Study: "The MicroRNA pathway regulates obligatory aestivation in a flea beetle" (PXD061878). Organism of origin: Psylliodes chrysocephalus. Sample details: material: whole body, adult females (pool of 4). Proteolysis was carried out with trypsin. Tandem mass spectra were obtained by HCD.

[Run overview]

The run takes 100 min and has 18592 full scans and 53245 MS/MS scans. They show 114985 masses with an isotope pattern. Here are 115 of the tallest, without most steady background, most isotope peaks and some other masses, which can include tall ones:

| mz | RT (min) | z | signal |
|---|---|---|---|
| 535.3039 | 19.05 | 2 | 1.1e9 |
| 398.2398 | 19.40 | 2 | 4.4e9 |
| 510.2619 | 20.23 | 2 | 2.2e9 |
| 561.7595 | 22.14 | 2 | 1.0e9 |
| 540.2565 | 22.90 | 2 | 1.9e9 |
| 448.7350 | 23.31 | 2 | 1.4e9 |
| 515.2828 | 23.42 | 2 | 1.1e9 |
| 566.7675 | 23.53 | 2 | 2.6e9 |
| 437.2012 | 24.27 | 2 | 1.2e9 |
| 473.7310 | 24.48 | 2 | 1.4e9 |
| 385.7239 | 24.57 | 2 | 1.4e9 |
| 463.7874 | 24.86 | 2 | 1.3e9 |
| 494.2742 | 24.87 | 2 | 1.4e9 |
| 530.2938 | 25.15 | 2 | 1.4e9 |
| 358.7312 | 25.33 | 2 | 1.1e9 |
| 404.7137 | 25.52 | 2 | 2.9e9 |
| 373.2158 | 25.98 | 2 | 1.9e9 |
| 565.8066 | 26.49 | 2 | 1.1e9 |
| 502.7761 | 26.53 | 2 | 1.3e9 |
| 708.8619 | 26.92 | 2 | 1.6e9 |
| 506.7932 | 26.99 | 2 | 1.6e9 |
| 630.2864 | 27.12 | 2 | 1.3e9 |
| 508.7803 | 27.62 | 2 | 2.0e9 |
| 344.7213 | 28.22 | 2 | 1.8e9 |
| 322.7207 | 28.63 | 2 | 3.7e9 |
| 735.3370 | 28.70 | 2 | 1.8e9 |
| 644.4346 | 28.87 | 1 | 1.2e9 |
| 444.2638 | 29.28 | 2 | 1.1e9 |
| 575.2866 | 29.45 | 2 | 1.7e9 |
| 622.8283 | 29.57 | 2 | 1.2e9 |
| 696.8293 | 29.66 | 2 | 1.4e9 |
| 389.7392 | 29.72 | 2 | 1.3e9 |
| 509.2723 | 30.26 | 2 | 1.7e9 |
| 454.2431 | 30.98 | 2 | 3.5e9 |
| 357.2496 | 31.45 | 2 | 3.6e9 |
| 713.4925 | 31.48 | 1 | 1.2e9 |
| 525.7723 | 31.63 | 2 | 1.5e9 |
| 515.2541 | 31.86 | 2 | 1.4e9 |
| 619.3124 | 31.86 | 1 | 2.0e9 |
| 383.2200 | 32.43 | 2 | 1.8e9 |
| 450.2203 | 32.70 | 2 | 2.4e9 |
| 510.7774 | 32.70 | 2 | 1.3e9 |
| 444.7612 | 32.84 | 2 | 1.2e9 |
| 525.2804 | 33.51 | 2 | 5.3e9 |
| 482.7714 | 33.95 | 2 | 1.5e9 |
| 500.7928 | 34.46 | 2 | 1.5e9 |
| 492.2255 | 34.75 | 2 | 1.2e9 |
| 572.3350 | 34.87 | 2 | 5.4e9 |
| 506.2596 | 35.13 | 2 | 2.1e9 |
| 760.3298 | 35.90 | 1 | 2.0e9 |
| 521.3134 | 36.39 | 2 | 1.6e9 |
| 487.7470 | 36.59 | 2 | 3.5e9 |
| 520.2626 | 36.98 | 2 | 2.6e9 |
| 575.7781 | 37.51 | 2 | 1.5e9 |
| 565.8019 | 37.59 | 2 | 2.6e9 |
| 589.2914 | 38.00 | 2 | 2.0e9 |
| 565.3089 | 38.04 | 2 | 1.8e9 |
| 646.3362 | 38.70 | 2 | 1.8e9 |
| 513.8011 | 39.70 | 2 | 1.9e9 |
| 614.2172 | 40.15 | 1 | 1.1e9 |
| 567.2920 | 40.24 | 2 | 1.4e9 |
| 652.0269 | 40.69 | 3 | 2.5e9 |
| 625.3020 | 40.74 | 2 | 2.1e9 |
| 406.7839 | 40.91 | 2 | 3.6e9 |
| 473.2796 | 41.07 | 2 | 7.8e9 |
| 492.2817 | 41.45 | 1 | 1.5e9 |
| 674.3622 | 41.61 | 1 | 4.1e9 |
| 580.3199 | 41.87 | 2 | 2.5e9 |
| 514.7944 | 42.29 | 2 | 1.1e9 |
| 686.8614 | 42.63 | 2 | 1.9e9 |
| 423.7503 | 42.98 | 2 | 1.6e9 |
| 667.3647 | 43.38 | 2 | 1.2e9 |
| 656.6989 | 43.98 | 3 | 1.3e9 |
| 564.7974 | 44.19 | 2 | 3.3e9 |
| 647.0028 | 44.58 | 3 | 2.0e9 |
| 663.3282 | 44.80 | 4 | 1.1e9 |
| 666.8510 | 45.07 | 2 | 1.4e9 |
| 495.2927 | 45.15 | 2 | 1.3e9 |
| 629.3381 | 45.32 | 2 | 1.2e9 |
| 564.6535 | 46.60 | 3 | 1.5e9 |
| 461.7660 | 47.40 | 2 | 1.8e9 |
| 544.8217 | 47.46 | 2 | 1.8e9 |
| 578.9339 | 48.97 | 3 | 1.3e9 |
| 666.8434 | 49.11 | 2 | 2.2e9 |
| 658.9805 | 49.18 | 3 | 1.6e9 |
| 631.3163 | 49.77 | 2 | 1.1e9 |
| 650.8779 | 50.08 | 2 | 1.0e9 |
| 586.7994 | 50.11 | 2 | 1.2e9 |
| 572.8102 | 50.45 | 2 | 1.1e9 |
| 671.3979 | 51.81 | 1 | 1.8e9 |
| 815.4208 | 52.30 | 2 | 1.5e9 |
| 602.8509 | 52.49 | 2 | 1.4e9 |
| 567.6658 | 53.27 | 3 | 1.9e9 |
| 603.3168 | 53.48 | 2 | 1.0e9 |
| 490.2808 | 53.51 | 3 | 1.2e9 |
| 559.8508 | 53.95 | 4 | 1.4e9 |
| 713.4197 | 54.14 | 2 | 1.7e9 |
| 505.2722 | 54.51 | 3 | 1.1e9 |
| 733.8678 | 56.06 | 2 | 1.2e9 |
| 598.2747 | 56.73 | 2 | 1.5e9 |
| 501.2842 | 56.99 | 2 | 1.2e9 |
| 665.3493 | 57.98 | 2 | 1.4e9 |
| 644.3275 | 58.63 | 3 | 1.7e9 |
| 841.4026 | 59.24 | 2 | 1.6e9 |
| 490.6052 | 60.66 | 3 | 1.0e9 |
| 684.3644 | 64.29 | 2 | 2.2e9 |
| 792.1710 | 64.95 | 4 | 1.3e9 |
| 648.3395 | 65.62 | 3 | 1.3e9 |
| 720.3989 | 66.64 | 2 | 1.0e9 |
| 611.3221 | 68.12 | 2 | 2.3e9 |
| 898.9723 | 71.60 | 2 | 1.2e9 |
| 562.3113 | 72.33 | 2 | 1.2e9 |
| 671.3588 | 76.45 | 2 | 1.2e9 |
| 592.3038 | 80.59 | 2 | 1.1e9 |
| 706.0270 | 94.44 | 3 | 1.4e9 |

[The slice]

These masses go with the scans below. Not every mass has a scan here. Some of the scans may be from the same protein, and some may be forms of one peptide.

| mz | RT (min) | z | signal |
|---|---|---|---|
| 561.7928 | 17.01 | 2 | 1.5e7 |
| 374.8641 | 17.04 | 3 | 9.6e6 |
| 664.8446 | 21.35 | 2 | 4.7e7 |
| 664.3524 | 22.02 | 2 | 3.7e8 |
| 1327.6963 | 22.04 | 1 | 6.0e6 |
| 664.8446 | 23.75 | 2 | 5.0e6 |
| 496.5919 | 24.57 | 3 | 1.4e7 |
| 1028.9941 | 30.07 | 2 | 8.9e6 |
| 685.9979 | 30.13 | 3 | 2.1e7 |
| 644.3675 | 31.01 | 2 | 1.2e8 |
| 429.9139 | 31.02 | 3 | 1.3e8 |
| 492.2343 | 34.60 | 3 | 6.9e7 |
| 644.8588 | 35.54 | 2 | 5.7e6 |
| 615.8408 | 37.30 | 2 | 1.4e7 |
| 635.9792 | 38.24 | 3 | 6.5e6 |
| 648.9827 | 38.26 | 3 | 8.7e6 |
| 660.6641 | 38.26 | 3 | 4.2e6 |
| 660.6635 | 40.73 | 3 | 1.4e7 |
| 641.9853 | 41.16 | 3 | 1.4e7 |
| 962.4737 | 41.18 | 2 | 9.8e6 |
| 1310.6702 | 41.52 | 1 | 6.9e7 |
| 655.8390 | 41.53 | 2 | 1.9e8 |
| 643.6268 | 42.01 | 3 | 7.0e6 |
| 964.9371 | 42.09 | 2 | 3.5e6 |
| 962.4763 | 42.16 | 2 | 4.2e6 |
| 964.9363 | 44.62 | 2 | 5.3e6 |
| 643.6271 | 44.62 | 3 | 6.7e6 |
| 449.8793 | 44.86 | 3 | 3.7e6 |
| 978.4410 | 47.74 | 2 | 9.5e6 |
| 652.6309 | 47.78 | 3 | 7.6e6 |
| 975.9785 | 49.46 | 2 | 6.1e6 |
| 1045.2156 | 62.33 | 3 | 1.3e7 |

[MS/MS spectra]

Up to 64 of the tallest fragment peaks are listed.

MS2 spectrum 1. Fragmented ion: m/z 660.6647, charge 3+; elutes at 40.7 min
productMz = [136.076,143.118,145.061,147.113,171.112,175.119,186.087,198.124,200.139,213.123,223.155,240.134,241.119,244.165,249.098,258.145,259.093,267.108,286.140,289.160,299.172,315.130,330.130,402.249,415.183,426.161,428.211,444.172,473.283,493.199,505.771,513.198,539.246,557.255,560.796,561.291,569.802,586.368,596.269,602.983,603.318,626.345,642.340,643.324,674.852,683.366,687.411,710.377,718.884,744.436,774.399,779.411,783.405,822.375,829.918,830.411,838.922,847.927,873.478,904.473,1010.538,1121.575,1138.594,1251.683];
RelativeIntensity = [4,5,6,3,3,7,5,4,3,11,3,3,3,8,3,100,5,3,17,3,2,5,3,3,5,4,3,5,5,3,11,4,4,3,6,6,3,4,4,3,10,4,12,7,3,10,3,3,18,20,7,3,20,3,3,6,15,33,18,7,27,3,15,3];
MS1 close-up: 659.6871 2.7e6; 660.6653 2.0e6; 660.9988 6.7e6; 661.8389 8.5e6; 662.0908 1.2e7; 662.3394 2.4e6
Annotation: 258.145 is a2, 847.927 is y15++, 1010.538 is y9, 744.436 is y7, 783.405 is y14++, 873.478 is y8, 718.884 is y13++, 286.140 is b2, 838.922 is y15-H2O++, 1138.594 is y10, 505.771 is y9++, 683.366 is y12++, 603.318 is y16+++, 904.473 is y16++, 774.399 is y14-H2O++, 175.119 is y1, 561.291 is y10-NH3++, 560.796 is y10-H2O++, 145.061 is a1, 473.283 is y4, 415.183 is b3, 259.093 is int EE, 186.087 is int AN, 444.172 is int EEAN, 315.130 is int EAN, 586.368 is y5, 626.345 is y11++, 1121.575 is y10-NH3, 402.249 is y3, 249.098 is int HE-H2O, 710.377 is y13-NH3++, 267.108 is int HE, 428.211 is int EANI, 569.802 is y10++, 1251.683 is y11, 674.852 is y12-NH3++, 330.130 is int EEA, 687.411 is y6, 299.172 is int ANI
What it could be:
1. [+57.0215]-DLEEANIQHEGTLANLR (moderate)
2. D[+57.0215]LEEANIQHEGTLANLR (very low)
The peaks do not settle the modification site.
From: Myosin heavy chain, muscle (PSYICH_LOCUS1747, A0A9P0CBR1)

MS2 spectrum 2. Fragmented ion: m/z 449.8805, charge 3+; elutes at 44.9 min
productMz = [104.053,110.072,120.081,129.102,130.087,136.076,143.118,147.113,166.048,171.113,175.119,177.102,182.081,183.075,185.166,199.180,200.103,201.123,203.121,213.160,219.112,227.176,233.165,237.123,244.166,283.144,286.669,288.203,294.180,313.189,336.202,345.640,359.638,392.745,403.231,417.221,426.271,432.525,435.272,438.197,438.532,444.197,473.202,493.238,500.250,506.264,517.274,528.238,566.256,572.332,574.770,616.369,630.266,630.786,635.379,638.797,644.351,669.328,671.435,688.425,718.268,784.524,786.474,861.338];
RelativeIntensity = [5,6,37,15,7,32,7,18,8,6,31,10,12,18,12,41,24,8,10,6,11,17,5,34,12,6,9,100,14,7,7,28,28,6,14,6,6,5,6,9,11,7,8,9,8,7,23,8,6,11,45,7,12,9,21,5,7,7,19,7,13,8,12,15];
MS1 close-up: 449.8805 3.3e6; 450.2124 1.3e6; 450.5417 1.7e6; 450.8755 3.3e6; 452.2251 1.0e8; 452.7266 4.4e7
Annotation: 288.203 is y2, 574.770 is y9++, 120.081 is Imm-F, 136.076 is Imm-Y, 175.119 is y1, 200.103 is b2, 517.274 is y4, 183.075 is b2-NH3, 403.231 is y3, 718.268 is b6, 493.238 is y8++, 500.250 is y4-NH3, 444.197 is precursor-NH3+++, 566.256 is y9-NH3++, 638.797 is y10++
What it could be:
1. AQYFGELNDLR plus a sodium ion in place of a proton (+21.982 Da), site not determined (high)
From: Myosin heavy chain, muscle (PSYICH_LOCUS1747, A0A9P0CBR1)

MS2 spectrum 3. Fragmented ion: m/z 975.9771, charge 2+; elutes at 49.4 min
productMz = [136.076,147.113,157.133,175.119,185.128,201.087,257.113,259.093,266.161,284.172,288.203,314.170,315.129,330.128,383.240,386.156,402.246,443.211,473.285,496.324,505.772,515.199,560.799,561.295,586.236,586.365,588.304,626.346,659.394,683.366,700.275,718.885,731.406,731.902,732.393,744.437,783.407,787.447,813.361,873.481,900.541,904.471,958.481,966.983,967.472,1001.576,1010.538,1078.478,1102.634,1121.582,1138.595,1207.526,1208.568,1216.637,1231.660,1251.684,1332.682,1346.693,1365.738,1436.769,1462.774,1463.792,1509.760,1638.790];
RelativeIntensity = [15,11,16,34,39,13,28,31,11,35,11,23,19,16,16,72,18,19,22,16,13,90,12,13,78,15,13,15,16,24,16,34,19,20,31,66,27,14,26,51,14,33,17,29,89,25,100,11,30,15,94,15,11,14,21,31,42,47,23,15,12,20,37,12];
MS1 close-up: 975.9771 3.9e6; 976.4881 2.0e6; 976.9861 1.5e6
Annotation: 1010.538 is y9, 1138.595 is y10, 515.199 is b4, 967.472 is precursor-NH3++, 586.236 is b5, 386.156 is b3, 744.437 is y7, 873.481 is y8, 185.128 is int LA, 718.885 is y13++, 175.119 is y1, 904.471 is y16++, 259.093 is int EE, 1251.684 is y11, 966.983 is precursor-H2O++, 257.113 is b2, 783.407 is y14++, 813.361 is b7, 683.366 is y12++, 1365.738 is y12, 473.285 is y4, 315.129 is int EAN, 443.211 is int LEEA, 402.246 is y3, 157.133 is int LA-CO, 700.275 is b6, 330.128 is int EEA, 1121.582 is y10-NH3, 1436.769 is y13, 626.346 is y11++, 586.365 is y5, 1207.526 is b10, 561.295 is y10-NH3++, 201.087 is int EA, 505.772 is y9++, 560.799 is y10-H2O++, 1078.478 is b9, 288.203 is y2
What it could be:
1. [+27.9949]-DLEEANIQHEGTLANLR (high)
From: Myosin heavy chain, muscle (PSYICH_LOCUS1747, A0A9P0CBR1)

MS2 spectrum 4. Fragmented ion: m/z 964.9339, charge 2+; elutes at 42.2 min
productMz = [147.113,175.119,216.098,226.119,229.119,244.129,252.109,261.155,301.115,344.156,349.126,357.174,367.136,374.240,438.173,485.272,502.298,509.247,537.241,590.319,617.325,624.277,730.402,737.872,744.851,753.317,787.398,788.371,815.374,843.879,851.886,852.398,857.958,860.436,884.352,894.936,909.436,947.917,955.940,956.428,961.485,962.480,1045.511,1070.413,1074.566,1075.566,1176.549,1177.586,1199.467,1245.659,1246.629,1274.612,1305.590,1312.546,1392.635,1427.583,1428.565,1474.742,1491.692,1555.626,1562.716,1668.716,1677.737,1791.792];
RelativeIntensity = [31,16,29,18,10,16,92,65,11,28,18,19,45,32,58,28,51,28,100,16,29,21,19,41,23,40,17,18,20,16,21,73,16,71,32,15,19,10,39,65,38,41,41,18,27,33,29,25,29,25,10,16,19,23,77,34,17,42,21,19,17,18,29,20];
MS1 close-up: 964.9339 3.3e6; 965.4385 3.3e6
Annotation: 537.241 is b5, 252.109 is b2, 1392.635 is y12, 956.428 is precursor-NH3++, 261.155 is y2, 438.173 is b4, 502.298 is y4, 367.136 is b3, 1045.511 is y9, 753.317 is b7, 955.940 is precursor-H2O++, 1427.583 is b13, 884.352 is b8, 374.240 is y3, 147.113 is y1, 1176.549 is y10, 1677.737 is y15, 1199.467 is b11, 617.325 is y5, 509.247 is a5, 485.272 is y4-NH3, 1312.546 is b12, 624.277 is b6, 1491.692 is y13, 1791.792 is y16, 730.402 is y6, 1305.590 is y11, 1555.626 is b14, 357.174 is int IDQ, 1070.413 is b10, 1668.716 is b15, 349.126 is b3-H2O, 1562.716 is y14, 244.129 is y2-NH3, 301.115 is int NDA, 229.119 is int ID
What it could be:
1. HNDAVSEMGEQ[+0.9840]IDQLNK (very high)
From: Myosin heavy chain, muscle (PSYICH_LOCUS1747, A0A9P0CBR1)

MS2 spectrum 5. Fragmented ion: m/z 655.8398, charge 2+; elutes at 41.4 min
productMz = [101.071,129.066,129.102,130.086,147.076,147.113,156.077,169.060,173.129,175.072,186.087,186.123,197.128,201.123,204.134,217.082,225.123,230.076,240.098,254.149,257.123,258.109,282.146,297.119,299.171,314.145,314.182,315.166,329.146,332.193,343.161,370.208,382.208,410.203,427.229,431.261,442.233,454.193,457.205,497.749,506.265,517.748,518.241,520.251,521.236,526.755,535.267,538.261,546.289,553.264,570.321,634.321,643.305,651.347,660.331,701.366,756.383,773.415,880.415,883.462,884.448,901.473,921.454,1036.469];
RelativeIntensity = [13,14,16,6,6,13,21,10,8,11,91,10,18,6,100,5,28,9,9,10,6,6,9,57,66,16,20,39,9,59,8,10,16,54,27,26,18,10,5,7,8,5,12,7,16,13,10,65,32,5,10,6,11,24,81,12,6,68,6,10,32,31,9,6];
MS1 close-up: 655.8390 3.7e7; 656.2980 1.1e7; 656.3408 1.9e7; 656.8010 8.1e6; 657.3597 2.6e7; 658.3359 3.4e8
Annotation: 204.134 is y2, 186.087 is int GQ, 660.331 is y6, 773.415 is y7, 299.171 is int LGQ, 538.261 is b5, 332.193 is y3, 410.203 is b4, 315.166 is y3-NH3, 546.289 is y5, 884.448 is y8-NH3, 901.473 is y8, 225.123 is b2, 427.229 is int LGQQ, 431.261 is y4, 651.347 is b6, 314.182 is y3-H2O, 197.128 is a2, 442.233 is y8-H2O++, 521.236 is b5-NH3, 129.102 is y1-H2O, 382.208 is a4, 314.145 is int GQQ, 101.071 is Imm-Q, 147.113 is y1, 643.305 is y6-NH3, 254.149 is a3, 883.462 is y8-H2O, 370.208 is int QQL, 186.123 is y2-H2O, 535.267 is y10-NH3++, 329.146 is int NDV, 230.076 is int ND, 282.146 is b3, 506.265 is y9-H2O++, 343.161 is int LND, 520.251 is b5-H2O, 130.086 is y1-NH3, 756.383 is y7-NH3, 634.321 is b6-NH3, 880.415 is b8, 257.123 is int QQ, 457.205 is int NDVQ
What it could be:
1. [-17.0265]-QLGQQLNDVQGK (very high)
From: Myosin heavy chain, muscle (PSYICH_LOCUS1747, A0A9P0CBR1)

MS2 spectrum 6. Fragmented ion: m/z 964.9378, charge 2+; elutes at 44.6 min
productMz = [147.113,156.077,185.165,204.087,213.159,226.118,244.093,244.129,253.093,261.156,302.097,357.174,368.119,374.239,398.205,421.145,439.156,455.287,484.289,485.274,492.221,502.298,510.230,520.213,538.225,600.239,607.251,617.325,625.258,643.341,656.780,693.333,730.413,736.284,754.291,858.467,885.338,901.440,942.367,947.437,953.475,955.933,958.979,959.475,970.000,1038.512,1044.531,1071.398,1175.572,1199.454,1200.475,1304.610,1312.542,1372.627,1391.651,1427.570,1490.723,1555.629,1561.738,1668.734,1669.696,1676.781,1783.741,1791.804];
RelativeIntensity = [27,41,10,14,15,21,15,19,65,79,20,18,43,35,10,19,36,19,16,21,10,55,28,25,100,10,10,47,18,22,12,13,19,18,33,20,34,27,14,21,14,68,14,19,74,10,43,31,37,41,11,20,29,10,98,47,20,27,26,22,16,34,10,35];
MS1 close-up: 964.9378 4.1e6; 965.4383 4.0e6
Same precursor as scan 4, but 2 min later. A modification may sit on another residue here, which would move the fragments between the two sites. Shared peaks include that scan's b15, y1, y2, y3, y4, y5, y6 and y16.
Annotation: 538.225 is b5, 1391.651 is y12, 261.156 is y2, 955.933 is precursor-H2O++, 253.093 is b2, 502.298 is y4, 617.325 is y5, 1427.570 is b13, 368.119 is b3, 1044.531 is y9, 1199.454 is b11, 1175.572 is y10, 439.156 is b4, 374.239 is y3, 1791.804 is y16, 1676.781 is y15, 885.338 is b8, 754.291 is b7, 1071.398 is b10, 1312.542 is b12, 510.230 is a5, 1555.629 is b14, 147.113 is y1, 1561.738 is y14, 520.213 is b5-H2O, 1668.734 is b15, 485.274 is y4-NH3, 1304.610 is y11, 302.097 is int N[+0.9840]DA, 1490.723 is y13, 858.467 is y7, 730.413 is y6, 421.145 is b4-H2O, 244.129 is y2-NH3, 625.258 is b6, 357.174 is int QID, 736.284 is b7-H2O, 484.289 is y4-H2O, 244.093 is int DQ, 942.367 is b9, 656.780 is b12++, 600.239 is b11++, 607.251 is b6-H2O
What it could be:
1. HN[+0.9840]DAVSEMGEQIDQLNK (very high)
From: Myosin heavy chain, muscle (PSYICH_LOCUS1747, A0A9P0CBR1)

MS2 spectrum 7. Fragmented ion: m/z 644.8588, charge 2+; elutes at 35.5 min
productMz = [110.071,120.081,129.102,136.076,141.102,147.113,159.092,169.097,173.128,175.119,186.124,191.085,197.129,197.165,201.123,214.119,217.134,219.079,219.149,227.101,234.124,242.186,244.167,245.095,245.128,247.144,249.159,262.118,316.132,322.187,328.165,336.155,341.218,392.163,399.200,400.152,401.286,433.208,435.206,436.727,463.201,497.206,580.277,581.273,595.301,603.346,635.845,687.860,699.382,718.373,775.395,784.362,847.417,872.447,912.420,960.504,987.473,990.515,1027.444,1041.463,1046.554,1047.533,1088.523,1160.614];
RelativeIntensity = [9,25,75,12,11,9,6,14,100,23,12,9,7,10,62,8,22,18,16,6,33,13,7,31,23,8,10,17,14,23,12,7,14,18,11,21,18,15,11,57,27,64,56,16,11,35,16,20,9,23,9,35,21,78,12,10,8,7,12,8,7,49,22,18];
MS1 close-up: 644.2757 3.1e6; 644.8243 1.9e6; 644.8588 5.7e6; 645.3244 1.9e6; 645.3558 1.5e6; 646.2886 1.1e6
Annotation: 1047.533 is y9, 603.346 is y5, 175.119 is y1, 718.373 is y6, 847.417 is y7, 401.286 is y3, 1160.614 is y10, 242.186 is b2, 960.504 is y8
What it could be:
1. KLSIEN[+0.9840]SDLLR (very high)
From: Myosin heavy chain, muscle (PSYICH_LOCUS1747, A0A9P0CBR1)

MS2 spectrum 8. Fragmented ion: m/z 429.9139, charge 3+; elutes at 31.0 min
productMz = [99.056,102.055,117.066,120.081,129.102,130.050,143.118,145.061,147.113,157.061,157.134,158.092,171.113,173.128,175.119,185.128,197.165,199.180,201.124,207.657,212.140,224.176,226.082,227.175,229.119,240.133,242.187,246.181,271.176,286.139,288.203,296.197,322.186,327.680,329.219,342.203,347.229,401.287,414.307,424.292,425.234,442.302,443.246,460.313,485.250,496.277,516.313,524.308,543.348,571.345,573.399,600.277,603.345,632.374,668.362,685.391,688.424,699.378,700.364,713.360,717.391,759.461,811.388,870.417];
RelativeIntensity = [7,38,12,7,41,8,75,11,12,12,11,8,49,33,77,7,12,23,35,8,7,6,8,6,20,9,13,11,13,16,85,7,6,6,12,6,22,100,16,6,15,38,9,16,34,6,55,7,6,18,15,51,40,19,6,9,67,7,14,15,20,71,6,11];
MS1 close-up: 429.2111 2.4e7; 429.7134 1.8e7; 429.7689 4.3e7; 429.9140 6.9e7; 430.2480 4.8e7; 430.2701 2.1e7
Relative to scan 7, the neutral mass is about 0.98 Da lighter. Shared peaks include that scan's b2, y1, y3 and y5. Shifted by that mass: scan 7's y6 to 717.391.
Annotation: 401.287 is y3, 288.203 is y2, 175.119 is y1, 516.313 is y4, 603.345 is y5, 442.302 is b4, 102.055 is Imm-E, 717.391 is y6, 571.345 is b5, 414.307 is a4, 700.364 is y6-NH3, 242.187 is b2, 271.176 is y2-NH3, 329.219 is b3, 870.417 is b8-NH3, 443.246 is int LSIE, 685.391 is b6, 158.092 is y1-NH3, 699.378 is y6-H2O, 342.203 is int DLL, 543.348 is a5, 424.292 is b4-H2O, 224.176 is b2-H2O, 668.362 is b6-NH3
What it could be:
1. KLSIENSDLLR (very high)
From: Myosin heavy chain, muscle (PSYICH_LOCUS1747, A0A9P0CBR1)
Likely also present: VADILTVK (2+, m/z 429.77): 147.113 is y1, 171.113 is b2, 246.181 is y2, 286.139 is b3, 347.229 is y3, 460.313 is y4, 573.399 is y5, 688.424 is y6, 759.461 is y7

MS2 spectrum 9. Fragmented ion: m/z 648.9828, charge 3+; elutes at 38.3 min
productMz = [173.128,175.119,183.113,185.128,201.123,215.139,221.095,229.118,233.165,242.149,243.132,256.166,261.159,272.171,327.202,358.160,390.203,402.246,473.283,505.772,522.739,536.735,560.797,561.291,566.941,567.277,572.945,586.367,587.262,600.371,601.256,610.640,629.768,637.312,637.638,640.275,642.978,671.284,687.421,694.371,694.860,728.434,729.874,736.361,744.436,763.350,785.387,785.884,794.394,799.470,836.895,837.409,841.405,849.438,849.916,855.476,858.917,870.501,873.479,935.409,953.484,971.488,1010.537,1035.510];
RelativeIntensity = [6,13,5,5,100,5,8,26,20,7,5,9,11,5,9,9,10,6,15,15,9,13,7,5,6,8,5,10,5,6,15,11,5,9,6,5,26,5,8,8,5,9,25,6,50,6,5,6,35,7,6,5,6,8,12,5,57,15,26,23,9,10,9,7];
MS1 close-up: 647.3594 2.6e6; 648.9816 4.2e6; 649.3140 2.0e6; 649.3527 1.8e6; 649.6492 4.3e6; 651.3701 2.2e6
Relative to scan 3, this peptide measures about 6.01 Da lighter. Shared peaks include scan 3's y1, y3, y4, y5, y7, y8, y9 and y9++.
Annotation: 201.123 is a2, 858.917 is y15++, 744.436 is y7, 794.394 is y14++, 642.978 is precursor-H2O+++, 873.479 is y8, 229.118 is b2, 935.409 is b8, 601.256 is b10++, 473.283 is y4, 505.772 is y9++, 536.735 is b9++, 175.119 is y1, 849.916 is y15-H2O++, 610.640 is y16+++, 586.367 is y5, 1010.537 is y9, 358.160 is b3, 687.421 is y6, 242.149 is int IQ, 560.797 is y10-H2O++, 785.884 is y14-NH3++, 763.350 is b14-H2O++, 402.246 is y3, 785.387 is y14-H2O++, 185.128 is int LA, 561.291 is y10-NH3++, 671.284 is b12-H2O++, 215.139 is int TL, 629.768 is b11++, 572.945 is y15+++, 243.132 is int LE
What it could be:
1. DLEEANIQHEGTLANLR and a sodium ion in place of a proton (+21.982 Da), position not fixed by the fragments (high)
From: Myosin heavy chain, muscle (PSYICH_LOCUS1747, A0A9P0CBR1)

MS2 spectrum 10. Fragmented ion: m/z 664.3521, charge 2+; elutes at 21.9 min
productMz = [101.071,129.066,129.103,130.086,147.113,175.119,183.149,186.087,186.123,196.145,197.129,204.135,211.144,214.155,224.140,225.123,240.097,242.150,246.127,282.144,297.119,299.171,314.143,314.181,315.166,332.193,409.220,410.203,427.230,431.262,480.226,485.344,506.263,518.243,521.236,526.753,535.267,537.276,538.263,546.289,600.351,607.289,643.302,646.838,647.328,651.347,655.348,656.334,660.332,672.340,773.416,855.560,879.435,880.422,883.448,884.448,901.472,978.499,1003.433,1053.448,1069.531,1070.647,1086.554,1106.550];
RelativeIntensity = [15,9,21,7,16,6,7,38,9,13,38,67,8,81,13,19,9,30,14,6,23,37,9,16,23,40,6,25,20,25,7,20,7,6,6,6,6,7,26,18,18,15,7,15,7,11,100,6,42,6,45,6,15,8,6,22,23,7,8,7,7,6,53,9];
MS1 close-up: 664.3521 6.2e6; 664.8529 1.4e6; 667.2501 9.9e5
Against scan 5, this peptide measures about 17.02 Da heavier. The peaks in common include scan 5's y1, y2, y3, y4, y5, y6, y7 and y8. Shifted by that mass: scan 5's b2 to 242.150, b3 to 299.171, b4 to 427.230.
Annotation: 655.348 is precursor-H2O++, 214.155 is a2, 204.135 is y2, 1086.554 is y10, 773.416 is y7, 660.332 is y6, 332.193 is y3, 186.087 is int GQ, 299.171 is b3, 242.150 is b2, 538.263 is b5-NH3, 431.262 is y4, 410.203 is b4-NH3, 901.472 is y8, 315.166 is y3-NH3, 884.448 is y8-NH3, 129.103 is y1-H2O, 427.230 is b4, 225.123 is b2-NH3, 546.289 is y5, 314.181 is y3-H2O, 147.113 is y1, 101.071 is a1, 879.435 is b8-H2O, 224.140 is b2-H2O, 651.347 is b6-NH3, 186.123 is y2-H2O, 1106.550 is b10-H2O, 880.422 is b8-NH3, 130.086 is y1-NH3, 643.302 is y6-NH3, 1069.531 is y10-NH3, 978.499 is b9-H2O, 506.263 is y9-H2O++, 537.276 is b5-H2O, 535.267 is y10-NH3++, 409.220 is b4-H2O, 282.144 is b3-NH3
What it could be:
1. QLGQQLNDVQGK (very high)
From: Myosin heavy chain, muscle (PSYICH_LOCUS1747, A0A9P0CBR1)

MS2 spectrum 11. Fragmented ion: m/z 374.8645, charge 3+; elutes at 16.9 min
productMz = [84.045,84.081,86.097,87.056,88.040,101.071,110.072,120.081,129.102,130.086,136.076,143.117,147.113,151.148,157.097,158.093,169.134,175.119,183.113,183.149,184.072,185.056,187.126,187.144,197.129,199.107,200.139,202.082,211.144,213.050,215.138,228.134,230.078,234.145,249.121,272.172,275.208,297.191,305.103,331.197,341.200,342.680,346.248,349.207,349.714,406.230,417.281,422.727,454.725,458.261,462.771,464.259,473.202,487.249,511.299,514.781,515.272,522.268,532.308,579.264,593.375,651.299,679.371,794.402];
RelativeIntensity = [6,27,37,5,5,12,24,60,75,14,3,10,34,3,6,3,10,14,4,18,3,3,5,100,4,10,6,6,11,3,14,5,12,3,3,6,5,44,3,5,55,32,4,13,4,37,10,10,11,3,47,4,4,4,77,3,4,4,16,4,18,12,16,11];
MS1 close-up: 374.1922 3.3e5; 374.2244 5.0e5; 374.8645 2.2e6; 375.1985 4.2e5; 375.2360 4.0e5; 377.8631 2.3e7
Annotation: 187.144 is a2, 129.102 is y1-H2O, 120.081 is Imm-F, 86.097 is Imm-L/I, 147.113 is y1, 84.081 is Imm-K-NH3, 679.371 is y6, 532.308 is y5, 215.138 is b2, 130.086 is y1-NH3, 454.725 is y8++, 794.402 is y7, 417.281 is y4, 88.040 is Imm-D, 275.208 is y2, 87.056 is Imm-N, 197.129 is b2-H2O, 346.248 is y3
What it could be:
1. TLNDFDAAKK (very high)
From: Myosin heavy chain, muscle (PSYICH_LOCUS1747, A0A9P0CBR1)

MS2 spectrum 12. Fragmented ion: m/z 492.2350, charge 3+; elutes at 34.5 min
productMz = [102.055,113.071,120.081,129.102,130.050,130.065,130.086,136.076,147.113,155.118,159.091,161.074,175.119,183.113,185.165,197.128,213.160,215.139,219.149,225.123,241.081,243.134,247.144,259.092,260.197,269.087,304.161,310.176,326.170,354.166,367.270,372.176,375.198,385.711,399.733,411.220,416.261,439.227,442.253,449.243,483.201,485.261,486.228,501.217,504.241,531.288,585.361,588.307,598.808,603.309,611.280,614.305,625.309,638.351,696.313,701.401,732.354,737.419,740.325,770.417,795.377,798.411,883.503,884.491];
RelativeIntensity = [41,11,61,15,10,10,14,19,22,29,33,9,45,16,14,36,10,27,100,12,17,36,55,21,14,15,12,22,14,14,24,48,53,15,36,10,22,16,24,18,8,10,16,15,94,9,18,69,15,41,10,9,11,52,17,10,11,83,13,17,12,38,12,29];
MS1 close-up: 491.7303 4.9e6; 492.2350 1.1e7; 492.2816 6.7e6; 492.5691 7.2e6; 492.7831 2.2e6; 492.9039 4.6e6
Annotation: 504.241 is y4, 375.198 is y3, 372.176 is b3, 175.119 is y1, 603.309 is y5, 102.055 is Imm-E, 243.134 is b2, 215.139 is a2, 486.228 is precursor-H2O+++, 501.217 is int EELE, 354.166 is b3-H2O, 225.123 is b2-H2O, 304.161 is y2, 732.354 is y6, 485.261 is b4, 614.305 is b5
What it could be:
1. IEELEEEVEAER (very high)
From: Myosin heavy chain, muscle (PSYICH_LOCUS1747, A0A9P0CBR1)

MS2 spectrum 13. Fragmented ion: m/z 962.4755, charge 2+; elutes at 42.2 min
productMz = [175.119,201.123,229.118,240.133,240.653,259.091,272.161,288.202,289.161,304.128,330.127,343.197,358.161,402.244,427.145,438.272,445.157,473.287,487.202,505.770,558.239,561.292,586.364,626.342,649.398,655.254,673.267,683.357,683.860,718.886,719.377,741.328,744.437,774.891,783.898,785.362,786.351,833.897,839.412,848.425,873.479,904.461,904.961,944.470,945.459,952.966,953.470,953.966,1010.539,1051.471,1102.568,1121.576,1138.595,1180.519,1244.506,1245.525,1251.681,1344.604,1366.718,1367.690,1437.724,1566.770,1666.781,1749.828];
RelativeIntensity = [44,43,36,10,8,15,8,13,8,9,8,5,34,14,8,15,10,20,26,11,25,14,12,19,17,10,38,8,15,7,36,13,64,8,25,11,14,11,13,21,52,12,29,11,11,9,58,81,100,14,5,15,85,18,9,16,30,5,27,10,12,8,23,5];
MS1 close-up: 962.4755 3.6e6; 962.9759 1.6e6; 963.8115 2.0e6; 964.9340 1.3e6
Relative to scan 9, the neutral mass is about 20.99 Da lighter. The peaks in common include scan 9's y1, y3, y4, y5, y7, y8, y9 and y9++. Moved by the same mass, divided by the ion's charge: scan 9's y14++ to 783.898, y15++ to 848.425.
Annotation: 1010.539 is y9, 1138.595 is y10, 953.966 is precursor-NH3++, 744.437 is y7, 953.470 is precursor-H2O++, 873.479 is y8, 175.119 is y1, 201.123 is a2, 673.267 is b6, 229.118 is b2, 719.377 is y13++, 358.161 is b3, 1251.681 is y11, 904.961 is y16++, 1366.718 is y12, 487.202 is b4, 783.898 is y14++, 558.239 is b5, 848.425 is y15++, 473.287 is y4, 626.342 is y11++, 1180.519 is b10, 683.860 is y12++, 1121.576 is y10-NH3, 259.091 is int EE, 786.351 is b7, 402.244 is y3, 561.292 is y10-NH3++, 1051.471 is b9, 839.412 is y15-H2O++, 288.202 is y2, 1437.724 is y13, 586.364 is y5, 505.770 is y9++, 445.157 is int EEAN[+0.9840], 655.254 is b6-H2O, 774.891 is y14-H2O++, 1566.770 is y14, 330.127 is int EEA, 272.161 is int GTL, 343.197 is int GTLA, 1749.828 is b16
What it could be:
1. DLEEAN[+0.9840]IQHEGTLANLR (very high)
From: Myosin heavy chain, muscle (PSYICH_LOCUS1747, A0A9P0CBR1)

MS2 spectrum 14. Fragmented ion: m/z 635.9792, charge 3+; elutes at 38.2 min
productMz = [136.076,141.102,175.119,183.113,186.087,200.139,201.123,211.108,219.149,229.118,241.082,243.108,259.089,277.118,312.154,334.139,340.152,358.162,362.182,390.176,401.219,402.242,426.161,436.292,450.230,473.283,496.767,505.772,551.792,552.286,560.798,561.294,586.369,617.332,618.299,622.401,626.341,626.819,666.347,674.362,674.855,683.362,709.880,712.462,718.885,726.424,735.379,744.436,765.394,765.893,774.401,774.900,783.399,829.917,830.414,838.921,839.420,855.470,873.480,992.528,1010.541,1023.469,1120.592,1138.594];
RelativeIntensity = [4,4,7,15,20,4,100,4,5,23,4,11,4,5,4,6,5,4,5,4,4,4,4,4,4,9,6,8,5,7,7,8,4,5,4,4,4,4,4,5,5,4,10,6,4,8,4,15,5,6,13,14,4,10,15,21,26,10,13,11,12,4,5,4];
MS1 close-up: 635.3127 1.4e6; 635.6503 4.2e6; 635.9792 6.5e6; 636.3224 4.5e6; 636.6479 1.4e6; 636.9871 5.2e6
Annotation: -
What it could be: unassigned

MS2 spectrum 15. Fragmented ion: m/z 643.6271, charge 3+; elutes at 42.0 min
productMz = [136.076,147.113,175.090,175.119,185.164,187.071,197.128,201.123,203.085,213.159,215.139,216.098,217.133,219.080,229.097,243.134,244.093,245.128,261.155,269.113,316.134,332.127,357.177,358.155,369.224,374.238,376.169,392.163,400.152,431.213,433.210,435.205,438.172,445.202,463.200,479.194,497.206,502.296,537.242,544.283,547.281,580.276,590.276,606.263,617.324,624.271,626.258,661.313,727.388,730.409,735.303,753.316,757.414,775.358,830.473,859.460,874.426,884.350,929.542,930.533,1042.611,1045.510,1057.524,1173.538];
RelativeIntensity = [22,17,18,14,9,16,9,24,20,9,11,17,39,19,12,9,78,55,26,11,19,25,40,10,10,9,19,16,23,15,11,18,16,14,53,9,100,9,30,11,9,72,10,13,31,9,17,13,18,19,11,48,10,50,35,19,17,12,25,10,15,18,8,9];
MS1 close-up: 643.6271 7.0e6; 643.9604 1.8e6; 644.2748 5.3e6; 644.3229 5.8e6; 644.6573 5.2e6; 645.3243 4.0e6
The same neutral mass as scan 6, at another charge, but 3 min earlier. A modification may sit on another residue here, which would move the fragments between the two sites. Recurring here: that scan's y1, y2, y3, y4, y5 and y6.
Annotation: 580.276 is y10-NH3++, 753.316 is b7, 357.177 is int IDQ, 617.324 is y5, 537.242 is b5, 261.155 is y2, 730.409 is y6, 859.460 is y7, 1045.510 is y9, 147.113 is y1, 438.172 is b4, 606.263 is b6-H2O, 884.350 is b8, 735.303 is b7-H2O, 624.271 is b6, 502.296 is y4, 374.238 is y3
What it could be:
1. HNDAVSEMGEQ[+0.9840]IDQLNK (very high)
From: Myosin heavy chain, muscle (PSYICH_LOCUS1747, A0A9P0CBR1)

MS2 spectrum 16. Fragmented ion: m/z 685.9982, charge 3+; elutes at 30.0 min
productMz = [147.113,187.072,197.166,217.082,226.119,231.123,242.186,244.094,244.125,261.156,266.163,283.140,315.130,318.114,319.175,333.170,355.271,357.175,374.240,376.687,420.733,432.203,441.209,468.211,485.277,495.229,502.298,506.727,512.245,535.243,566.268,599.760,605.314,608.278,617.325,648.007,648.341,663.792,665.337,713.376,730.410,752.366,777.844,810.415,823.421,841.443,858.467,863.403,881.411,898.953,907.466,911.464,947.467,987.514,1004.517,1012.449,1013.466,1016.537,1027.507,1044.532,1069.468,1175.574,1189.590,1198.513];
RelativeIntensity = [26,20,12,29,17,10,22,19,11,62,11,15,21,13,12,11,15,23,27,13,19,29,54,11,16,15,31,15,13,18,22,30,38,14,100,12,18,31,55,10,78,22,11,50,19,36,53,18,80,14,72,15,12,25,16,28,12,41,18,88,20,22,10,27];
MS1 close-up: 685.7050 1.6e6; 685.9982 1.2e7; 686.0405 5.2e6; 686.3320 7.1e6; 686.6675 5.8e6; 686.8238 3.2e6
Against scan 6, the neutral mass is about 127.11 Da heavier. The peaks in common include that scan's y2, y3, y4, y5, y6, y7, y9 and y10. Moved by the same mass: scan 6's b3 to 495.229 (b4 here), b4 to 566.268 (b5 here), b5 to 665.337 (b6 here), b6 to 752.366 (b7 here), b7 to 881.411 (b8 here).
Annotation: 617.325 is y5, 1044.532 is y9, 881.411 is b8, 730.410 is y6, 261.156 is y2, 665.337 is b6, 441.209 is b8++, 858.467 is y7, 841.443 is y7-NH3, 663.792 is b12++, 502.298 is y4, 599.760 is b11++, 217.082 is int SE, 432.203 is b8-H2O++, 1012.449 is b9, 1198.513 is b11, 374.240 is y3, 147.113 is y1, 987.514 is y8, 357.175 is int QID, 566.268 is b5, 752.366 is b7, 1175.574 is y10, 315.130 is int GEQ, 187.072 is int DA, 1069.468 is b10, 244.094 is int DQ, 420.733 is y7-H2O++, 1027.507 is y9-NH3, 863.403 is b8-H2O, 535.243 is b10++, 485.277 is y4-NH3, 506.727 is b9++, 495.229 is b4, 318.114 is int EMG, 376.687 is b7++, 244.125 is y2-NH3, 266.163 is b2, 777.844 is b14++, 333.170 is b6++, 713.376 is y6-NH3
What it could be:
1. KHNDAVSEMGEQIDQLNK (very high)
From: Myosin heavy chain, muscle (PSYICH_LOCUS1747, A0A9P0CBR1)

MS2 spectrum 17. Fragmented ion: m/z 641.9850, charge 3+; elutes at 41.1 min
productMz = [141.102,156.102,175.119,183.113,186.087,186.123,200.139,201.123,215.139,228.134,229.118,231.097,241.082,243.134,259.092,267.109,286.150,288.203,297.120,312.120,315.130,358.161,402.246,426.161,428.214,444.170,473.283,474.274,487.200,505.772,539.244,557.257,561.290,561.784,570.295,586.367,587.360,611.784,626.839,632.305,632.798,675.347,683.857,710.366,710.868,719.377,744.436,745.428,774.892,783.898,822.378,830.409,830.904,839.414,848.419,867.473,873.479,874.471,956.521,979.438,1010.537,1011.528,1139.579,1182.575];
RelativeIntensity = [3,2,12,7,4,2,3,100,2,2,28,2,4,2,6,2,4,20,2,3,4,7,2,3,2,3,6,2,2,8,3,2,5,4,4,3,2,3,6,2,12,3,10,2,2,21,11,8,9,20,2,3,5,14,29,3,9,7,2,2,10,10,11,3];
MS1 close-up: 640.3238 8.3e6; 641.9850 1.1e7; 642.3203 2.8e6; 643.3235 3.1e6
Same neutral mass as scan 13, at another charge. A modification may sit on another residue here, which would move the fragments between the two sites. The peaks in common include that scan's y7, y8, y9, y9++, y12++, y13++, y14++ and y15++.
Annotation: 201.123 is a2, 848.419 is y15++, 229.118 is b2, 719.377 is y13++, 288.203 is y2, 783.898 is y14++, 839.414 is y15-H2O++, 175.119 is y1, 744.436 is y7, 1139.579 is y10, 683.857 is y12++, 1010.537 is y9, 774.892 is y14-H2O++, 873.479 is y8, 505.772 is y9++, 358.161 is b3, 473.283 is y4, 259.092 is int EE, 626.839 is y11++, 561.290 is y10-H2O++, 186.087 is int AN, 561.784 is y10-NH3++, 241.082 is int EE-H2O, 570.295 is y10++, 315.130 is int EAN, 444.170 is int EEAN, 586.367 is y5, 200.139 is int NI-CO, 675.347 is y12-NH3++, 297.120 is int EAN-H2O, 402.246 is y3, 710.868 is y13-NH3++, 228.134 is int NI, 243.134 is int LE, 710.366 is y13-H2O++, 231.097 is int EE-CO, 267.109 is int Q[+0.9840]H, 487.200 is b4, 215.139 is int TL, 428.214 is int EANI
What it could be:
1. DLEEANIQ[+0.9840]HEGTLANLR (very high)
From: Myosin heavy chain, muscle (PSYICH_LOCUS1747, A0A9P0CBR1)

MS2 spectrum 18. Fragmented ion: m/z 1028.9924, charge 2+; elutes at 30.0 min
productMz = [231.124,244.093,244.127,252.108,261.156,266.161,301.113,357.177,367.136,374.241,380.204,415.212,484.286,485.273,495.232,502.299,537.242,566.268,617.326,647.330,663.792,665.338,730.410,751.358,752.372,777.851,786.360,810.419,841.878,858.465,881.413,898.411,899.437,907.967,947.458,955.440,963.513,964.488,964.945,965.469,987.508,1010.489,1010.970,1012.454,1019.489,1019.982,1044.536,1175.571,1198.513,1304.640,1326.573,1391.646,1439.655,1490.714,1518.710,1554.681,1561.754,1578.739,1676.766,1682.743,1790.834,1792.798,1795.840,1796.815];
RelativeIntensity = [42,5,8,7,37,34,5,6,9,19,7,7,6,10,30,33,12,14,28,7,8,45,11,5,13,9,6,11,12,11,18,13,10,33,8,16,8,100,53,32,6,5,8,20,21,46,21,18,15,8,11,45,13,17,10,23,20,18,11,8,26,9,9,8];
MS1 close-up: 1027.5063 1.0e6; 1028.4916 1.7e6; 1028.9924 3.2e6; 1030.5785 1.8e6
Annotation: 1019.982 is precursor-NH3++, 665.338 is b6, 1391.646 is y12, 261.156 is y2, 266.161 is b2, 502.299 is y4, 495.232 is b4, 617.326 is y5, 1790.834 is y16, 1554.681 is b14, 1019.489 is precursor-H2O++, 1044.536 is y9, 1561.754 is y14, 1012.454 is b9, 374.241 is y3, 881.413 is b8, 1175.571 is y10, 1490.714 is y13, 955.440 is b17++, 1198.513 is b11, 566.268 is b5, 898.411 is b16++, 752.372 is b7, 1439.655 is b13, 841.878 is b15++, 1676.766 is y15, 858.465 is y7, 730.410 is y6, 1326.573 is b12, 485.273 is y4-NH3, 777.851 is b14++, 367.136 is int HND, 1795.840 is b16, 244.127 is y2-NH3, 1682.743 is b15, 663.792 is b12++, 647.330 is b6-H2O, 252.108 is int HN, 380.204 is b3, 484.286 is y4-H2O, 357.177 is int QID, 987.508 is y8, 244.093 is int DQ, 301.113 is int NDA
What it could be:
1. KHNDAVSEMGEQIDQLNK isolated at M+1 (very high)
From: Myosin heavy chain, muscle (PSYICH_LOCUS1747, A0A9P0CBR1)

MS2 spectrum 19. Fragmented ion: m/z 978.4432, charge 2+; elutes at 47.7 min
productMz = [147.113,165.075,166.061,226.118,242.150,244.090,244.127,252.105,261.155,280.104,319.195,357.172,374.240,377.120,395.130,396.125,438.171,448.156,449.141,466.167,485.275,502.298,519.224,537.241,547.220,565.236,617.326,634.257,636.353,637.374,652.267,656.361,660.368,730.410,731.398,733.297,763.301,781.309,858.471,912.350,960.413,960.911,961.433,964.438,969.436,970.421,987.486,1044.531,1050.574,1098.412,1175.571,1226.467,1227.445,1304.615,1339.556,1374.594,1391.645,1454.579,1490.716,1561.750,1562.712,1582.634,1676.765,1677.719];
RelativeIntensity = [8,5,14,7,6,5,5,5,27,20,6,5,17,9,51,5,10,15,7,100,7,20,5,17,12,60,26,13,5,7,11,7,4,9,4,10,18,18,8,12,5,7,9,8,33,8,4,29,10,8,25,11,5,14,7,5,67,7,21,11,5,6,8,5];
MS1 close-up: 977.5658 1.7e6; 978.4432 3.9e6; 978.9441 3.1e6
Against scan 6, the neutral mass is about 27.01 Da heavier. The peaks in common include that scan's y7, y9, y10, y11, y12, y13, y14 and y15. Moved by the same mass: that scan's b2 to 280.104, b3 to 395.130, b4 to 466.167, b5 to 565.236, b6 to 652.267.
Annotation: 466.167 is b4, 1391.645 is y12, 565.236 is b5, 395.130 is b3, 969.436 is precursor-H2O++, 1044.531 is y9, 261.155 is y2, 617.326 is y5, 1175.571 is y10, 1490.716 is y13, 502.298 is y4, 280.104 is b2, 781.309 is b7, 763.301 is b7-H2O, 537.241 is a5, 374.240 is y3, 448.156 is b4-H2O, 166.061 is b1, 1304.615 is y11, 634.257 is b6-H2O, 547.220 is b5-H2O, 912.350 is b8, 1561.750 is y14, 1226.467 is b11, 652.267 is b6, 438.171 is a4, 730.410 is y6, 377.120 is b3-H2O, 1098.412 is b10, 858.471 is y7, 1676.765 is y15, 147.113 is y1, 1454.579 is b13, 485.275 is y4-NH3, 1339.556 is b12, 449.141 is b4-NH3, 1582.634 is b14, 242.150 is int QI, 1677.719 is b15-H2O, 244.127 is y2-NH3
What it could be:
1. [+27.9949]-HNDAVSEMGEQIDQLNK (high)
From: Myosin heavy chain, muscle (PSYICH_LOCUS1747, A0A9P0CBR1)

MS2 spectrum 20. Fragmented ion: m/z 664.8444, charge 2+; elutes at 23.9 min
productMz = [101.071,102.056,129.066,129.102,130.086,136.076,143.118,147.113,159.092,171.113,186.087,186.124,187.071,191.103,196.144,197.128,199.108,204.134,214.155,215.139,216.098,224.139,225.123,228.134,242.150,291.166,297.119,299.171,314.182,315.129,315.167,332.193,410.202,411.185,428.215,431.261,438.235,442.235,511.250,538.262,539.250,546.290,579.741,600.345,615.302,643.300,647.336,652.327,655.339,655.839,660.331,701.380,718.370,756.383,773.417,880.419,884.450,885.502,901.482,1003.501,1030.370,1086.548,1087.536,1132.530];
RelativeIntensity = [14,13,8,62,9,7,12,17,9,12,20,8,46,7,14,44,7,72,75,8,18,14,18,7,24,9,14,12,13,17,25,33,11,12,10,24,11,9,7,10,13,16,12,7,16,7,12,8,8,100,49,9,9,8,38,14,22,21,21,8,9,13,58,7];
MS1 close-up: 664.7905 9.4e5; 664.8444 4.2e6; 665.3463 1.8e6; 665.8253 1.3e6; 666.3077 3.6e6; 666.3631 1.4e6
Against scan 10, this peptide measures about 0.98 Da heavier. The peaks in common include that scan's y1, y2, y3, y4, y5, y6, y7 and y8. Shifted by that mass: scan 10's b4 to 428.215, y10 to 1087.536.
Annotation: 655.839 is precursor-H2O++, 214.155 is a2, 204.134 is y2, 129.102 is y1-H2O, 1087.536 is y10, 660.331 is y6, 187.071 is int GQ[+0.9840], 773.417 is y7, 332.193 is y3, 315.167 is y3-NH3, 242.150 is b2, 431.261 is y4, 884.450 is y8-NH3, 901.482 is y8, 186.087 is int QG, 225.123 is b2-NH3, 315.129 is int GQ[+0.9840]Q, 147.113 is y1, 546.290 is y5, 101.071 is a1, 880.419 is b8-H2O, 224.139 is b2-H2O, 539.250 is b5-NH3, 314.182 is y3-H2O, 171.113 is int LG, 411.185 is b4-NH3, 299.171 is b3, 143.118 is int LG-CO, 410.202 is b4-H2O, 428.215 is b4, 538.262 is b5-H2O, 442.235 is y8-H2O++, 130.086 is y1-NH3, 186.124 is y2-H2O, 756.383 is y7-NH3, 652.327 is b6-NH3, 228.134 is int LN, 643.300 is y6-NH3
What it could be:
1. QLGQ[+0.9840]QLNDVQGK (very high)
From: Myosin heavy chain, muscle (PSYICH_LOCUS1747, A0A9P0CBR1)

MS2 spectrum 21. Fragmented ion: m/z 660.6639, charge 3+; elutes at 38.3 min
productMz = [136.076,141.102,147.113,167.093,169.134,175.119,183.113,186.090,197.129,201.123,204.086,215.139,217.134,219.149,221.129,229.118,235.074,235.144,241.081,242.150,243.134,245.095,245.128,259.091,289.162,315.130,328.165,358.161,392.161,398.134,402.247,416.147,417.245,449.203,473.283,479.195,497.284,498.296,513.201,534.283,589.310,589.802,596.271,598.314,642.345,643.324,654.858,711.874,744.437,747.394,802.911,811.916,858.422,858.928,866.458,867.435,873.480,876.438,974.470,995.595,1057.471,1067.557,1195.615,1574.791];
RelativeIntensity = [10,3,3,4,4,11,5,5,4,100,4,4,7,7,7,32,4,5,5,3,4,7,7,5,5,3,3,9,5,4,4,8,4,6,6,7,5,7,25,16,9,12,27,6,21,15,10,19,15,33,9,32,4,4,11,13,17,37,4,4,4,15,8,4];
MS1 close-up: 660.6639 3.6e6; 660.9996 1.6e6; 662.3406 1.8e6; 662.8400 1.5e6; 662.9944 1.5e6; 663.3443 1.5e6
Compared with scan 3, this peptide measures about 29.03 Da heavier. The peaks in common include scan 3's y1, y3, y4, y7 and y8.
Annotation: 201.123 is a2, 876.438 is y15++, 747.394 is y13++, 229.118 is b2, 811.916 is y14++, 711.874 is y12++, 873.480 is y8, 534.283 is y9++, 1067.557 is y9, 744.437 is y7, 867.435 is y15-H2O++, 589.802 is y10-NH3++, 175.119 is y1, 654.858 is y11++, 802.911 is y14-H2O++, 589.310 is y10-H2O++, 358.161 is b3, 1195.615 is y10, 473.283 is y4, 598.314 is y10++, 259.091 is int EE, 241.081 is int EE-H2O, 215.139 is int TL, 197.129 is int TL-H2O, 243.134 is int LE, 402.247 is y3, 242.150 is int IQ, 315.130 is int EAN
What it could be:
1. DLEEANIQH[+57.0215]EGTLANLR (high)
From: Myosin heavy chain, muscle (PSYICH_LOCUS1747, A0A9P0CBR1)

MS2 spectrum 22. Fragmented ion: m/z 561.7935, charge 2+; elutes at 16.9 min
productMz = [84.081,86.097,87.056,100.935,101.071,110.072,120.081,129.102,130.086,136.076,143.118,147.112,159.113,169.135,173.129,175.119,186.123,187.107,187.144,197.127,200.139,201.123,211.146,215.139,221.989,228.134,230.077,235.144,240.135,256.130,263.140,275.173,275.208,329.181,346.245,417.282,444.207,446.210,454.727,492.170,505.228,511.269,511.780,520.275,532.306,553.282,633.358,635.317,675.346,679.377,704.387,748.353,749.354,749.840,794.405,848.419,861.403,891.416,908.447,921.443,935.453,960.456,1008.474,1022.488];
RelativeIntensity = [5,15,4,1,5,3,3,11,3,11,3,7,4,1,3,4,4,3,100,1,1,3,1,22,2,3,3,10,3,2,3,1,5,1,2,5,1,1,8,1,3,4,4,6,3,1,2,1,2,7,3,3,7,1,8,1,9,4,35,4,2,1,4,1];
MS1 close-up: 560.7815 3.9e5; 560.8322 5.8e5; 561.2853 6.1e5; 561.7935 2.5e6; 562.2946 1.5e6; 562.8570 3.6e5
Same neutral mass as scan 11, at another charge and at about the same time. Recurring here: scan 11's y1, y2, y3, y4, y5, y6, y7 and y8++.
Annotation: 187.144 is a2, 908.447 is y8, 215.139 is b2, 86.097 is Imm-L/I, 129.102 is y1-H2O, 794.405 is y7, 454.727 is y8++, 679.377 is y6, 147.112 is y1, 275.208 is y2, 417.282 is y4, 84.081 is Imm-K-NH3, 511.269 is y9++, 891.416 is y8-NH3, 87.056 is Imm-N, 130.086 is y1-NH3, 230.077 is int ND, 228.134 is int LN, 532.306 is y5, 120.081 is Imm-F, 346.245 is y3, 200.139 is int AK, 446.210 is y8-NH3++, 553.282 is precursor-NH3++, 492.170 is int NDFD, 197.127 is b2-H2O, 444.207 is b4, 329.181 is b3
What it could be:
1. TLNDFDAAKK (very high)
From: Myosin heavy chain, muscle (PSYICH_LOCUS1747, A0A9P0CBR1)

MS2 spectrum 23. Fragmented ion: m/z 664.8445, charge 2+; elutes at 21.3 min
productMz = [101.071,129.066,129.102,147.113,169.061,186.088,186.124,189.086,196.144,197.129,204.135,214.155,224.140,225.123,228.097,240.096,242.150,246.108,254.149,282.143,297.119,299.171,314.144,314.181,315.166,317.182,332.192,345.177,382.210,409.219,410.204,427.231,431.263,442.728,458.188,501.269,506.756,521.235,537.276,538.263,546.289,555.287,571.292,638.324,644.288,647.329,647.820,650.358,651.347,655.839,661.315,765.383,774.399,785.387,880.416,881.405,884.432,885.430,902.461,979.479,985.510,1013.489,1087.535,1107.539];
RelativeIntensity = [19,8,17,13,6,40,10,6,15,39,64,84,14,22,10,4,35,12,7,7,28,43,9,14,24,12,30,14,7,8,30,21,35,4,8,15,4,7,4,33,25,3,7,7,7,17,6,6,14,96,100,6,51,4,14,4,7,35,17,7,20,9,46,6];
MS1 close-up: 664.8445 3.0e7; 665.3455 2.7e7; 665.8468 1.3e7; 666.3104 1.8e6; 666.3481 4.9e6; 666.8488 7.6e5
The same precursor as scan 20, but 3 min earlier. A modification may sit on another residue here, which would move the fragments between the two sites. Recurring here: scan 20's b2, b3, y1, y2, y3, y4, y5 and y10.
Annotation: 661.315 is y6, 655.839 is precursor-H2O++, 214.155 is a2, 204.135 is y2, 774.399 is y7, 1087.535 is y10, 299.171 is b3, 186.088 is int GQ, 242.150 is b2, 431.263 is y4, 885.430 is y8-NH3, 538.263 is b5-NH3, 410.204 is b4-NH3, 332.192 is y3, 546.289 is y5, 315.166 is y3-NH3, 225.123 is b2-NH3, 427.231 is b4, 101.071 is a1, 902.461 is y8, 129.102 is y1-H2O, 314.181 is y3-H2O, 224.140 is b2-H2O, 880.416 is b8-H2O, 651.347 is b6-NH3, 147.113 is y1, 186.124 is y2-H2O, 314.144 is int GQQ, 1013.489 is y9-NH3, 409.219 is b4-H2O, 458.188 is int N[+0.9840]DVQ, 979.479 is b9-H2O, 282.143 is b3-NH3, 644.288 is y6-NH3, 650.358 is b6-H2O, 765.383 is b7-H2O, 1107.539 is b10-H2O, 442.728 is y8-H2O++, 506.756 is y9-H2O++, 881.405 is b8-NH3, 537.276 is b5-H2O, 555.287 is b5
What it could be:
1. QLGQQLN[+0.9840]DVQGK (very high)
From: Myosin heavy chain, muscle (PSYICH_LOCUS1747, A0A9P0CBR1)

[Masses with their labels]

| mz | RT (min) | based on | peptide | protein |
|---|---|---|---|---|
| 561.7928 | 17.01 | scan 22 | TLNDFDAAKK | Myosin heavy chain, muscle (A0A9P0CBR1) |
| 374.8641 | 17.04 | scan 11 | TLNDFDAAKK | Myosin heavy chain, muscle (A0A9P0CBR1) |
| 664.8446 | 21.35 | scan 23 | QLGQQLN[+0.9840]DVQGK | Myosin heavy chain, muscle (A0A9P0CBR1) |
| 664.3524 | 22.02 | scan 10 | QLGQQLNDVQGK | Myosin heavy chain, muscle (A0A9P0CBR1) |
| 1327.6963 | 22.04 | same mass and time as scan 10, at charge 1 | QLGQQLNDVQGK | Myosin heavy chain, muscle (A0A9P0CBR1) |
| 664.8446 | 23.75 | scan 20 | QLGQ[+0.9840]QLNDVQGK | Myosin heavy chain, muscle (A0A9P0CBR1) |
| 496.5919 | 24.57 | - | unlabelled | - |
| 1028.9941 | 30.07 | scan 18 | KHNDAVSEMGEQIDQLNK isolated at M+1 | Myosin heavy chain, muscle (A0A9P0CBR1) |
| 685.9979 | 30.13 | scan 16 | KHNDAVSEMGEQIDQLNK | Myosin heavy chain, muscle (A0A9P0CBR1) |
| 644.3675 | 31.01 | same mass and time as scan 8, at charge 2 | KLSIENSDLLR | Myosin heavy chain, muscle (A0A9P0CBR1) |
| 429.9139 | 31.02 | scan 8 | KLSIENSDLLR | Myosin heavy chain, muscle (A0A9P0CBR1) |
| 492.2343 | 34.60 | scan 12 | IEELEEEVEAER | Myosin heavy chain, muscle (A0A9P0CBR1) |
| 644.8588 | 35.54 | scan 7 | KLSIEN[+0.9840]SDLLR | Myosin heavy chain, muscle (A0A9P0CBR1) |
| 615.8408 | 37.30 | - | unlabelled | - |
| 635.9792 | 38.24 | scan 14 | unlabelled | - |
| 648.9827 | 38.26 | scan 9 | DLEEANIQHEGTLANLR + a sodium ion in place of a proton (+21.982 Da) (site open) | Myosin heavy chain, muscle (A0A9P0CBR1) |
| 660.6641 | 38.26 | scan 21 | DLEEANIQH[+57.0215]EGTLANLR | Myosin heavy chain, muscle (A0A9P0CBR1) |
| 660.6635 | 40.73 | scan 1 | [+57.0215]-DLEEANIQHEGTLANLR (site uncertain) | Myosin heavy chain, muscle (A0A9P0CBR1) |
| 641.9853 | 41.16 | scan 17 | DLEEANIQ[+0.9840]HEGTLANLR | Myosin heavy chain, muscle (A0A9P0CBR1) |
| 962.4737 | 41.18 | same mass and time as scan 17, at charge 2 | DLEEANIQ[+0.9840]HEGTLANLR | Myosin heavy chain, muscle (A0A9P0CBR1) |
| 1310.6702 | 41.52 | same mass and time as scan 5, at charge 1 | [-17.0265]-QLGQQLNDVQGK | Myosin heavy chain, muscle (A0A9P0CBR1) |
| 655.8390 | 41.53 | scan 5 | [-17.0265]-QLGQQLNDVQGK | Myosin heavy chain, muscle (A0A9P0CBR1) |
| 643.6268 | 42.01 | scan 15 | HNDAVSEMGEQ[+0.9840]IDQLNK | Myosin heavy chain, muscle (A0A9P0CBR1) |
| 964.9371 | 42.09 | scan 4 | HNDAVSEMGEQ[+0.9840]IDQLNK | Myosin heavy chain, muscle (A0A9P0CBR1) |
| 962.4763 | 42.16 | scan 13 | DLEEAN[+0.9840]IQHEGTLANLR | Myosin heavy chain, muscle (A0A9P0CBR1) |
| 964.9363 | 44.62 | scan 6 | HN[+0.9840]DAVSEMGEQIDQLNK | Myosin heavy chain, muscle (A0A9P0CBR1) |
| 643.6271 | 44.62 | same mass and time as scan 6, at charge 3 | HN[+0.9840]DAVSEMGEQIDQLNK | Myosin heavy chain, muscle (A0A9P0CBR1) |
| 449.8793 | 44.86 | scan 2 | AQYFGELNDLR, carrying a sodium ion in place of a proton (+21.982 Da) at an undetermined site | Myosin heavy chain, muscle (A0A9P0CBR1) |
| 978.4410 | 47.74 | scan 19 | [+27.9949]-HNDAVSEMGEQIDQLNK | Myosin heavy chain, muscle (A0A9P0CBR1) |
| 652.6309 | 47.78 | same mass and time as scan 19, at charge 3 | [+27.9949]-HNDAVSEMGEQIDQLNK | Myosin heavy chain, muscle (A0A9P0CBR1) |
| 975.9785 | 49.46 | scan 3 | [+27.9949]-DLEEANIQHEGTLANLR | Myosin heavy chain, muscle (A0A9P0CBR1) |
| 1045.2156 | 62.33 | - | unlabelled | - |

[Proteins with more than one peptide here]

- Scans 1, 2, 3, 4, 5, 6, 7, 8, 9, 10, 11, 12, 13, 15, 16, 17, 18, 19, 20, 21, 22 and 23: 8 peptides of Myosin heavy chain, muscle (PSYICH_LOCUS1747, A0A9P0CBR1). These scans cover residues 1112-1123, 1174-1190, 1192-1209, 1219-1229, 1248-1259 and 1266-1286 of its 1962 residues.